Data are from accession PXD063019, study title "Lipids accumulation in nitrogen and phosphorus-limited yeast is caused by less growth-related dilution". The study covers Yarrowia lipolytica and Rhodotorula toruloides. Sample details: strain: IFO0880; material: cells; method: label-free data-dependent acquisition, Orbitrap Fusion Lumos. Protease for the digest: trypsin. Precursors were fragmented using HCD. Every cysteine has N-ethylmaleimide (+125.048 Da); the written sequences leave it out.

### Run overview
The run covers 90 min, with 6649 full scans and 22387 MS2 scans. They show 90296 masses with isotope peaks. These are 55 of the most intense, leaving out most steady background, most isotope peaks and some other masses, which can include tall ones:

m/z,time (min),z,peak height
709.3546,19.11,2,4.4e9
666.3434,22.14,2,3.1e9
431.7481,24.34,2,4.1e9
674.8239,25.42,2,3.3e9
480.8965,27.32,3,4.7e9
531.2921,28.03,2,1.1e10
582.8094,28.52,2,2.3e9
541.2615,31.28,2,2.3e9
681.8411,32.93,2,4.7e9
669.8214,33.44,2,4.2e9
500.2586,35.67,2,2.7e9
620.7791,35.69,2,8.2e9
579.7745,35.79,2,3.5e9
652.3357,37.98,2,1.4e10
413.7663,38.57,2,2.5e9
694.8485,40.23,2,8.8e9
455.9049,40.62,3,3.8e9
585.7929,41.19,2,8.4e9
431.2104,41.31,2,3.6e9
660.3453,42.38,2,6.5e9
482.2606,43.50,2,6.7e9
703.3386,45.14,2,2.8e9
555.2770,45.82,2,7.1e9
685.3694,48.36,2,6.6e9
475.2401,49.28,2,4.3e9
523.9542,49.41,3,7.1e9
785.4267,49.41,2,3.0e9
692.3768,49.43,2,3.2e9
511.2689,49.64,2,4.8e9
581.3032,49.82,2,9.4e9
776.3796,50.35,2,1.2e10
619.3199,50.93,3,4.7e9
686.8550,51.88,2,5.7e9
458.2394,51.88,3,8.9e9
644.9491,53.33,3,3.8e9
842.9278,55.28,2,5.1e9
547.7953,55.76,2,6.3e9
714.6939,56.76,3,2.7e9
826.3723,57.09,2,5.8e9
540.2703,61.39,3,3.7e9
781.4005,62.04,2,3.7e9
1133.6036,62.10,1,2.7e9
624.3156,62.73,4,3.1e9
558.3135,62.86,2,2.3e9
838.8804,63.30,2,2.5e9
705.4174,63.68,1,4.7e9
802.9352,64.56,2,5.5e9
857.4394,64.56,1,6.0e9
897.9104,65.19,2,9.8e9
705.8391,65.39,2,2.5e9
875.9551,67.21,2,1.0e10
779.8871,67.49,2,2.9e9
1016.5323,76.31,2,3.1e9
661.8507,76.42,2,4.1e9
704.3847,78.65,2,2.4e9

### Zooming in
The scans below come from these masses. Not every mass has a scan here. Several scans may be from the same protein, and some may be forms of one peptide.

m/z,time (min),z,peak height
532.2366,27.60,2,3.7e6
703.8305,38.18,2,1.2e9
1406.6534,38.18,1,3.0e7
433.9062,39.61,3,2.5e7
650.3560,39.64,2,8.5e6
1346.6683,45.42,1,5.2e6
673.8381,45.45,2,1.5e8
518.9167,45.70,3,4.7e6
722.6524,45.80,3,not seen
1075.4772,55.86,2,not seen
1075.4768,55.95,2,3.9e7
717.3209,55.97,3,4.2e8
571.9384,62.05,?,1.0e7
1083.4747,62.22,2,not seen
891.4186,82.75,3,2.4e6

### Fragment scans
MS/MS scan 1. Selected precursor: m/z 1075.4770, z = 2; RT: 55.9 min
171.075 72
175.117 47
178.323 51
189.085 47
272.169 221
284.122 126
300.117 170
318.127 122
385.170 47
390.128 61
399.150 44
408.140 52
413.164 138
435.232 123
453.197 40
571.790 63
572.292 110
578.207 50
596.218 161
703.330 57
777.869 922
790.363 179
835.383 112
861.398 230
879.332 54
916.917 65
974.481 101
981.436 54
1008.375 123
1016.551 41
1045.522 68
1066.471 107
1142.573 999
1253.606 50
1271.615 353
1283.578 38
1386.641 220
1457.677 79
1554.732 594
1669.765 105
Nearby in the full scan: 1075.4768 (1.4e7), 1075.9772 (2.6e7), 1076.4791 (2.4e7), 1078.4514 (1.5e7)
Top hit: TSEYDPADEPALASMHYPR [99%]
Fragment ions: 171.08 -> b2-H2O, 175.12 -> y1, 189.09 -> b2, 272.17 -> y2, 284.12 -> internal DPA, 300.12 -> b3-H2O, 318.13 -> b3, 390.13 -> internal EYD-H2O, 399.15 -> internal DPAD, 408.14 -> internal EYD, 413.16 -> internal PADE, 435.23 -> y3, 571.79 -> y10++, 572.29 -> y4, 578.21 -> b5-H2O, 596.22 -> b5, 703.33 -> y5, 777.87 -> y14++, 790.36 -> y6, 835.38 -> y15++, 861.40 -> y7, 879.33 -> b8, 916.92 -> y16++, 974.48 -> y8, 981.44 -> y17++, 1008.38 -> b9, 1045.52 -> y9, 1066.47 -> precursor-H2O++, 1142.57 -> y10, 1253.61 -> y11-H2O, 1271.62 -> y11, 1386.64 -> y12, 1457.68 -> y13, 1554.73 -> y14, 1669.77 -> y15

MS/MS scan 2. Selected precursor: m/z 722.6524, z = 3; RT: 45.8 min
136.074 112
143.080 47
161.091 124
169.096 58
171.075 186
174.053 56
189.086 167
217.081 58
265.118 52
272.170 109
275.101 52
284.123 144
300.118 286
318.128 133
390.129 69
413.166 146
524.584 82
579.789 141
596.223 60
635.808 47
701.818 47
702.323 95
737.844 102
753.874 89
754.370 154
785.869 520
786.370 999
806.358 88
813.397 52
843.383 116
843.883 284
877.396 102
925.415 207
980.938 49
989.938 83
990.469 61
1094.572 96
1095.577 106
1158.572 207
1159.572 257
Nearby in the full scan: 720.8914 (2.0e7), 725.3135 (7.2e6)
Compared with scan 1, the neutral mass is about 16.00 Da heavier. Recurring here: scan 1's b2, b3, b5 and y2. Shifted by that mass, divided by the ion's charge: that scan's y6 to 806.36, y7 to 877.40, y8 to 990.47, y10 to 1158.57, y10++ to 579.79.
Top hit: TSEYDPADEPALASM[Oxidation]HYPR [99%]
Fragment ions: 136.07 -> Y immonium, 161.09 -> a2, 169.10 -> internal PA, 171.08 -> b2-H2O, 189.09 -> b2, 217.08 -> internal SE, 272.17 -> y2, 284.12 -> internal DPA, 300.12 -> b3-H2O, 318.13 -> b3, 413.17 -> internal PADE, 579.79 -> y10++, 596.22 -> b5, 635.81 -> y11-NH3++, 701.82 -> y12++, 785.87 -> y14++, 806.36 -> y6, 813.40 -> y7-CH4SO, 843.38 -> y15++, 877.40 -> y7, 980.94 -> y17-NH3++, 990.47 -> y8, 1094.57 -> y10-CH4SO, 1095.58 -> y10-CH4SO M+1, 1158.57 -> y10, 1159.57 -> y10 M+1

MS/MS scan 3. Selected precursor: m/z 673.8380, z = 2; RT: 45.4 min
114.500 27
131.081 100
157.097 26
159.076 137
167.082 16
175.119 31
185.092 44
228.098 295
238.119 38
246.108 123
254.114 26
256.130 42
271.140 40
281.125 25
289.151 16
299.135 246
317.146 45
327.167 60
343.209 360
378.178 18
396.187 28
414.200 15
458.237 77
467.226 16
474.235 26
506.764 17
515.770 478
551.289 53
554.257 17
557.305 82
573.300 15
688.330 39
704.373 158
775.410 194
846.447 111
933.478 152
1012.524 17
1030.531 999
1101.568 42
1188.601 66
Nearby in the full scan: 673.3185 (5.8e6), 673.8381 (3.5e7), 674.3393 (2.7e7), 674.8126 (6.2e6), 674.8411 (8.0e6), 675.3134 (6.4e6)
Top hit: SASAPSAAFVDPAR [99%]
Fragment ions: 131.08 -> a2, 157.10 -> internal PS-CO, 159.08 -> b2, 167.08 -> internal PS-H2O, 175.12 -> y1, 185.09 -> internal PS, 228.10 -> b3-H2O, 238.12 -> internal SAP-H2O, 246.11 -> b3, 256.13 -> internal SAP, 289.15 -> a4, 299.14 -> b4-H2O, 317.15 -> b4, 327.17 -> internal ASAP, 343.21 -> y3, 396.19 -> b5-H2O, 414.20 -> b5, 458.24 -> y4, 474.24 -> internal PSAAF, 506.76 -> y10-H2O++, 515.77 -> y10++, 551.29 -> y11++, 554.26 -> b7-H2O, 557.31 -> y5, 573.30 -> internal PSAAFV, 704.37 -> y6, 775.41 -> y7, 846.45 -> y8, 933.48 -> y9, 1012.52 -> y10-H2O, 1030.53 -> y10, 1101.57 -> y11, 1188.60 -> y12

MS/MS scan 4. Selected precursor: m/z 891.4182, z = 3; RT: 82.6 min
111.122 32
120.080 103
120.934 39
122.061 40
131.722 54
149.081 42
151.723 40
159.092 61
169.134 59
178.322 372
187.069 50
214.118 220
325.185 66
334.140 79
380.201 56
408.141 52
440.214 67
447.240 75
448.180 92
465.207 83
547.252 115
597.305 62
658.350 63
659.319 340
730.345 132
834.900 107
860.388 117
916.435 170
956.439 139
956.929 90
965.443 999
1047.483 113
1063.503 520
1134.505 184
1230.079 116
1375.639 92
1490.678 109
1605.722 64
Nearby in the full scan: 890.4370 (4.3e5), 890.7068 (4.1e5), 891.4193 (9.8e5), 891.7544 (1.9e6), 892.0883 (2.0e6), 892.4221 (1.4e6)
Top hit: VNFGEPVPLNDDLQSMWAPDYHK [99%]
Fragment ions: 120.08 -> F immonium, 159.09 -> W immonium, 214.12 -> b2, 334.14 -> internal FGE, 440.21 -> internal PLND, 447.24 -> y3, 448.18 -> internal NFGE, 547.25 -> b5, 659.32 -> y5, 730.35 -> y6, 860.39 -> y14++, 916.44 -> y7, 956.44 -> y16-H2O++, 956.93 -> y16-NH3++, 965.44 -> y16++, 1047.48 -> y8, 1063.50 -> y18++, 1134.51 -> y9, 1230.08 -> y21++, 1375.64 -> y11, 1490.68 -> y12, 1605.72 -> y13

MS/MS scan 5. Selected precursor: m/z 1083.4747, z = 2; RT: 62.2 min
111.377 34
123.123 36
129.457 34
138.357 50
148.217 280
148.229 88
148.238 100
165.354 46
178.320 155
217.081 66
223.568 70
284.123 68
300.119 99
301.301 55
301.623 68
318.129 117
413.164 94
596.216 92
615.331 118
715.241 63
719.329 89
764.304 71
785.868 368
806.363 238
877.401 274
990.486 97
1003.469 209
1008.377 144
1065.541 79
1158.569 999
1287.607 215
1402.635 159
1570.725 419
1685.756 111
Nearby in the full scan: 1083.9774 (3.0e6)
The same neutral mass as scan 2, at another charge, but 16 min later. Recurring here: that scan's b3, b5, y6, y7, y8, y10 and y14++.
Top hit: TSEYDPADEPALASM[Oxidation]HYPR [99%]
Fragment ions: 217.08 -> internal SE, 284.12 -> internal DPA, 300.12 -> b3-H2O, 318.13 -> b3, 413.16 -> internal PADE, 596.22 -> b5, 719.33 -> y5, 764.30 -> b7, 785.87 -> y14++, 806.36 -> y6, 877.40 -> y7, 990.49 -> y8, 1008.38 -> b9, 1158.57 -> y10, 1287.61 -> y11, 1402.64 -> y12, 1570.73 -> y14, 1685.76 -> y15

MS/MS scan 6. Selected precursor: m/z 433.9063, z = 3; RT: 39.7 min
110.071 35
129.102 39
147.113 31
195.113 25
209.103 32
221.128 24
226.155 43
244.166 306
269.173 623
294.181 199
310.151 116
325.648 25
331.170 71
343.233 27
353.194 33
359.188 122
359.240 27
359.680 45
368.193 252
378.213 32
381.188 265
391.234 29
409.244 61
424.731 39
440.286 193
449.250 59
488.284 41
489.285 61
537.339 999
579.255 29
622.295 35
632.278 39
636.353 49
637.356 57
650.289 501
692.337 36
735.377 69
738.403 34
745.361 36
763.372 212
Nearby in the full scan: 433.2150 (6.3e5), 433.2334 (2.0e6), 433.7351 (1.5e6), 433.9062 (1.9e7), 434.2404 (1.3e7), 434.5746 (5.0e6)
Top hit: ATHAPDGLPPVPK [99%]
Fragment ions: 110.07 -> H immonium, 129.10 -> y1-H2O, 147.11 -> y1, 195.11 -> internal PP, 209.10 -> internal HA, 226.16 -> y2-H2O, 244.17 -> y2, 269.17 -> y5++, 294.18 -> internal PPV, 310.15 -> b3, 325.65 -> b7++, 343.23 -> y3, 353.19 -> a4, 381.19 -> b4, 391.23 -> internal PPVP, 440.29 -> y4, 537.34 -> y5, 622.30 -> a7, 632.28 -> b7-H2O, 650.29 -> b7, 735.38 -> a8, 745.36 -> b8-H2O, 763.37 -> b8

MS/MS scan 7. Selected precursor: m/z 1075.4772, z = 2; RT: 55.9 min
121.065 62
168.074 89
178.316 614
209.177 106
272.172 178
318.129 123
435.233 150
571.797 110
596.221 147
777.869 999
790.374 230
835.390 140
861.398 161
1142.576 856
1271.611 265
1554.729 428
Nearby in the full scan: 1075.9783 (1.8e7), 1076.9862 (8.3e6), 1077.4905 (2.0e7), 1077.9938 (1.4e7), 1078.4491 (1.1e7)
The same precursor as scan 1 and at about the same time. Recurring here: scan 1's y6, y7, y10, y10++, y11, y14, y14++ and y15++.
Top hit: TSEYDPADEPALASMHYPR [99%]
Fragment ions: 272.17 -> y2, 318.13 -> b3, 435.23 -> y3, 571.80 -> y10++, 596.22 -> b5, 777.87 -> y14++, 790.37 -> y6, 835.39 -> y15++, 861.40 -> y7, 1142.58 -> y10, 1271.61 -> y11, 1554.73 -> y14

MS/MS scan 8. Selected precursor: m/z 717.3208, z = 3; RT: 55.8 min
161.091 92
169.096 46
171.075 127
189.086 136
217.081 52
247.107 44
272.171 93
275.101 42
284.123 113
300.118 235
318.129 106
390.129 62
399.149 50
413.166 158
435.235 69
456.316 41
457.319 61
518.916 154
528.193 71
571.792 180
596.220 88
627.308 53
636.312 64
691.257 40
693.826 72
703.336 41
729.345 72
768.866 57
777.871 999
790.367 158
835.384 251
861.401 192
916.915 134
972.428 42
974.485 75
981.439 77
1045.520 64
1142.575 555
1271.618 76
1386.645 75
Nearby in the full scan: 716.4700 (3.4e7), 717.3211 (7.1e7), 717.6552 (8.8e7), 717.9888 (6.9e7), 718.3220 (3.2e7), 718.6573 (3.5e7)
Same neutral mass as scan 7, at another charge and at about the same time. Recurring here: scan 7's y3, y6, y7, y10, y10++, y11, y14++ and y15++.
Top hit: TSEYDPADEPALASMHYPR [99%]
Fragment ions: 161.09 -> a2, 169.10 -> internal PA, 171.08 -> b2-H2O, 189.09 -> b2, 217.08 -> internal SE, 272.17 -> y2, 284.12 -> internal DPA, 300.12 -> b3-H2O, 318.13 -> b3, 399.15 -> internal DPAD, 413.17 -> internal PADE, 435.24 -> y3, 571.79 -> y10++, 596.22 -> b5, 627.31 -> y11-H2O++, 636.31 -> y11++, 693.83 -> y12++, 703.34 -> y5, 729.35 -> y13++, 768.87 -> y14-H2O++, 777.87 -> y14++, 790.37 -> y6, 835.38 -> y15++, 861.40 -> y7, 916.92 -> y16++, 972.43 -> y17-H2O++, 974.49 -> y8, 981.44 -> y17++, 1045.52 -> y9, 1142.58 -> y10, 1271.62 -> y11, 1386.65 -> y12

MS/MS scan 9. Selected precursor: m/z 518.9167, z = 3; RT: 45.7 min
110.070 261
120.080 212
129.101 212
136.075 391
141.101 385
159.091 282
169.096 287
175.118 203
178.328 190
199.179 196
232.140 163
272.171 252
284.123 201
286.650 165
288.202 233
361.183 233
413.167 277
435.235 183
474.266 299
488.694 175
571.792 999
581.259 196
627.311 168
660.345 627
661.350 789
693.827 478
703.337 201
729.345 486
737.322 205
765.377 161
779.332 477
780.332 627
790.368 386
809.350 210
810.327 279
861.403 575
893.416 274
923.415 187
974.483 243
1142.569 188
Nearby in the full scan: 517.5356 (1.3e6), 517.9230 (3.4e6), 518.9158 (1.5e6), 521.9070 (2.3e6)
Against scan 1, the neutral mass is about 595.21 Da lighter. The peaks in common include scan 1's y2, y3, y5, y6, y7, y8, y10 and y10++. Moved by the same mass: scan 1's b8 to 284.12 (b3 here), b9 to 413.17 (b4 here).
Top hit: PADEPALASMHYPR [99%]
Fragment ions: 110.07 -> H immonium, 136.08 -> Y immonium, 141.10 -> a2, 169.10 -> b2, 175.12 -> y1, 272.17 -> y2, 284.12 -> b3, 286.65 -> y4++, 413.17 -> b4, 435.24 -> y3, 571.79 -> y10++, 581.26 -> b6, 627.31 -> y11-H2O++, 693.83 -> y12++, 703.34 -> y5, 729.35 -> y13++, 765.38 -> b8, 790.37 -> y6, 861.40 -> y7, 974.48 -> y8, 1142.57 -> y10

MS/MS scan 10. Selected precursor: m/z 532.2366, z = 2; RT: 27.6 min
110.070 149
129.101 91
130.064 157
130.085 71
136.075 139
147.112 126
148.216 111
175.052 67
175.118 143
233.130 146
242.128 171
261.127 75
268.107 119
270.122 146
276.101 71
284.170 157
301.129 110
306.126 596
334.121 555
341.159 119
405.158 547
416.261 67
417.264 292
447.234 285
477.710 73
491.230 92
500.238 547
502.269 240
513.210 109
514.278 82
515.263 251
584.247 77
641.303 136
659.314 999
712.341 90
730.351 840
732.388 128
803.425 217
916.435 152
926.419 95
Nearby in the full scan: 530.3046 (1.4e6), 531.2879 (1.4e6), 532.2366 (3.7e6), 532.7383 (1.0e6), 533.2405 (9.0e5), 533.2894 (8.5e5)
Relative to scan 4, this peptide measures about 1608.77 Da lighter. Shared peaks include scan 4's y3, y5, y6 and y7.
Top hit: M[Oxidation]WAPDYHK [95%]
Fragment ions: 110.07 -> H immonium, 129.10 -> y1-H2O, 130.09 -> y1-NH3, 136.08 -> Y immonium, 147.11 -> y1, 270.12 -> b2-CH4SO, 284.17 -> y2, 301.13 -> internal YH, 306.13 -> a2, 334.12 -> b2, 341.16 -> b3-CH4SO, 405.16 -> b3, 447.23 -> y3, 500.24 -> precursor-CH4SO++, 513.21 -> internal PDYH, 641.30 -> y5-H2O, 659.31 -> y5, 712.34 -> y6-H2O, 730.35 -> y6, 916.44 -> y7

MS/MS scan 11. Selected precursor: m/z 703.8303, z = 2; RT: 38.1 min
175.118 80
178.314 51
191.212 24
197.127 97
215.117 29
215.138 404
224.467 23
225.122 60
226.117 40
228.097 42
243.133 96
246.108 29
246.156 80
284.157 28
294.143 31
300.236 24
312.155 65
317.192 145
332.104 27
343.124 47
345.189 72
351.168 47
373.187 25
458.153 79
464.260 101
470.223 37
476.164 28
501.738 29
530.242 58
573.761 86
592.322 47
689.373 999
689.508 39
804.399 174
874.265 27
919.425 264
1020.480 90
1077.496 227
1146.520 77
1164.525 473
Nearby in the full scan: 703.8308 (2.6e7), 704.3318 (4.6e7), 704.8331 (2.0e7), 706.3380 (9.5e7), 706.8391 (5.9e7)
Top hit: ELSGTDDPQFAAR [99%]
Fragment ions: 175.12 -> y1, 215.14 -> a2, 225.12 -> b2-H2O, 226.12 -> internal PQ, 228.10 -> internal SGT-H2O, 243.13 -> b2, 246.11 -> internal SGT, 246.16 -> y2, 312.16 -> b3-H2O, 317.19 -> y3, 345.19 -> y6++, 373.19 -> internal PQF, 464.26 -> y4, 470.22 -> b5-H2O, 501.74 -> y9-H2O++, 530.24 -> y10-H2O++, 573.76 -> y11-H2O++, 592.32 -> y5, 689.37 -> y6, 804.40 -> y7, 919.43 -> y8, 1020.48 -> y9, 1077.50 -> y10, 1146.52 -> y11-H2O, 1164.53 -> y11

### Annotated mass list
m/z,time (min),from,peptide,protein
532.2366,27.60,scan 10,M[Oxidation]WAPDYHK,BY PROTMAP: gi|472588555|gb|EMS26027.1| NADH dehydrogenase (Ubiquinone) 1 beta subcomplex 8 [Rhodosporidium toruloides NP11] gi|647396344|emb|CDR38440.1| RHTO0S03e09538g1_1 [Rhodosporidium toruloides] (A0A0K3C7I1)
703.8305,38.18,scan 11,ELSGTDDPQFAAR,BY PROTMAP: gi|472588555|gb|EMS26027.1| NADH dehydrogenase (Ubiquinone) 1 beta subcomplex 8 [Rhodosporidium toruloides NP11] gi|647396344|emb|CDR38440.1| RHTO0S03e09538g1_1 [Rhodosporidium toruloides] (A0A0K3C7I1)
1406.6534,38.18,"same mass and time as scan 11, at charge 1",ELSGTDDPQFAAR,BY PROTMAP: gi|472588555|gb|EMS26027.1| NADH dehydrogenase (Ubiquinone) 1 beta subcomplex 8 [Rhodosporidium toruloides NP11] gi|647396344|emb|CDR38440.1| RHTO0S03e09538g1_1 [Rhodosporidium toruloides] (A0A0K3C7I1)
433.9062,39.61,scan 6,ATHAPDGLPPVPK,BY PROTMAP: gi|472588555|gb|EMS26027.1| NADH dehydrogenase (Ubiquinone) 1 beta subcomplex 8 [Rhodosporidium toruloides NP11] gi|647396344|emb|CDR38440.1| RHTO0S03e09538g1_1 [Rhodosporidium toruloides] (A0A0K3C7I1)
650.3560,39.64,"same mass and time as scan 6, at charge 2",ATHAPDGLPPVPK,BY PROTMAP: gi|472588555|gb|EMS26027.1| NADH dehydrogenase (Ubiquinone) 1 beta subcomplex 8 [Rhodosporidium toruloides NP11] gi|647396344|emb|CDR38440.1| RHTO0S03e09538g1_1 [Rhodosporidium toruloides] (A0A0K3C7I1)
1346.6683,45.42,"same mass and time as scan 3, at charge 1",SASAPSAAFVDPAR,26S proteasome regulatory subunit RPN2 (A0A0K3CFE6)
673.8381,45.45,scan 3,SASAPSAAFVDPAR,26S proteasome regulatory subunit RPN2 (A0A0K3CFE6)
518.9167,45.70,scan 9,PADEPALASMHYPR,BY PROTMAP: gi|472588555|gb|EMS26027.1| NADH dehydrogenase (Ubiquinone) 1 beta subcomplex 8 [Rhodosporidium toruloides NP11] gi|647396344|emb|CDR38440.1| RHTO0S03e09538g1_1 [Rhodosporidium toruloides] (A0A0K3C7I1)
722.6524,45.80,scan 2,TSEYDPADEPALASM[Oxidation]HYPR,BY PROTMAP: gi|472588555|gb|EMS26027.1| NADH dehydrogenase (Ubiquinone) 1 beta subcomplex 8 [Rhodosporidium toruloides NP11] gi|647396344|emb|CDR38440.1| RHTO0S03e09538g1_1 [Rhodosporidium toruloides] (A0A0K3C7I1)
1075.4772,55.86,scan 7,TSEYDPADEPALASMHYPR,BY PROTMAP: gi|472588555|gb|EMS26027.1| NADH dehydrogenase (Ubiquinone) 1 beta subcomplex 8 [Rhodosporidium toruloides NP11] gi|647396344|emb|CDR38440.1| RHTO0S03e09538g1_1 [Rhodosporidium toruloides] (A0A0K3C7I1)
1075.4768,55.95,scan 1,TSEYDPADEPALASMHYPR,BY PROTMAP: gi|472588555|gb|EMS26027.1| NADH dehydrogenase (Ubiquinone) 1 beta subcomplex 8 [Rhodosporidium toruloides NP11] gi|647396344|emb|CDR38440.1| RHTO0S03e09538g1_1 [Rhodosporidium toruloides] (A0A0K3C7I1)
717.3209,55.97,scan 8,TSEYDPADEPALASMHYPR,BY PROTMAP: gi|472588555|gb|EMS26027.1| NADH dehydrogenase (Ubiquinone) 1 beta subcomplex 8 [Rhodosporidium toruloides NP11] gi|647396344|emb|CDR38440.1| RHTO0S03e09538g1_1 [Rhodosporidium toruloides] (A0A0K3C7I1)
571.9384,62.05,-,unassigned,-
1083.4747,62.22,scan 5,TSEYDPADEPALASM[Oxidation]HYPR,BY PROTMAP: gi|472588555|gb|EMS26027.1| NADH dehydrogenase (Ubiquinone) 1 beta subcomplex 8 [Rhodosporidium toruloides NP11] gi|647396344|emb|CDR38440.1| RHTO0S03e09538g1_1 [Rhodosporidium toruloides] (A0A0K3C7I1)
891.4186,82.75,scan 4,VNFGEPVPLNDDLQSMWAPDYHK,BY PROTMAP: gi|472588555|gb|EMS26027.1| NADH dehydrogenase (Ubiquinone) 1 beta subcomplex 8 [Rhodosporidium toruloides NP11] gi|647396344|emb|CDR38440.1| RHTO0S03e09538g1_1 [Rhodosporidium toruloides] (A0A0K3C7I1)

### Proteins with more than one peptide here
- Scans 1, 2, 4, 5, 6, 7, 8, 9, 10 and 11: 6 peptides of BY PROTMAP: gi|472588555|gb|EMS26027.1| NADH dehydrogenase (Ubiquinone) 1 beta subcomplex 8 [Rhodosporidium toruloides NP11] gi|647396344|emb|CDR38440.1| RHTO0S03e09538g1_1 [Rhodosporidium toruloides] (FGENESH: predicted gene_1.478, A0A0K3C7I1). These scans cover residues 19-31, 37-55, 76-98 and 144-156 of its 165 residues.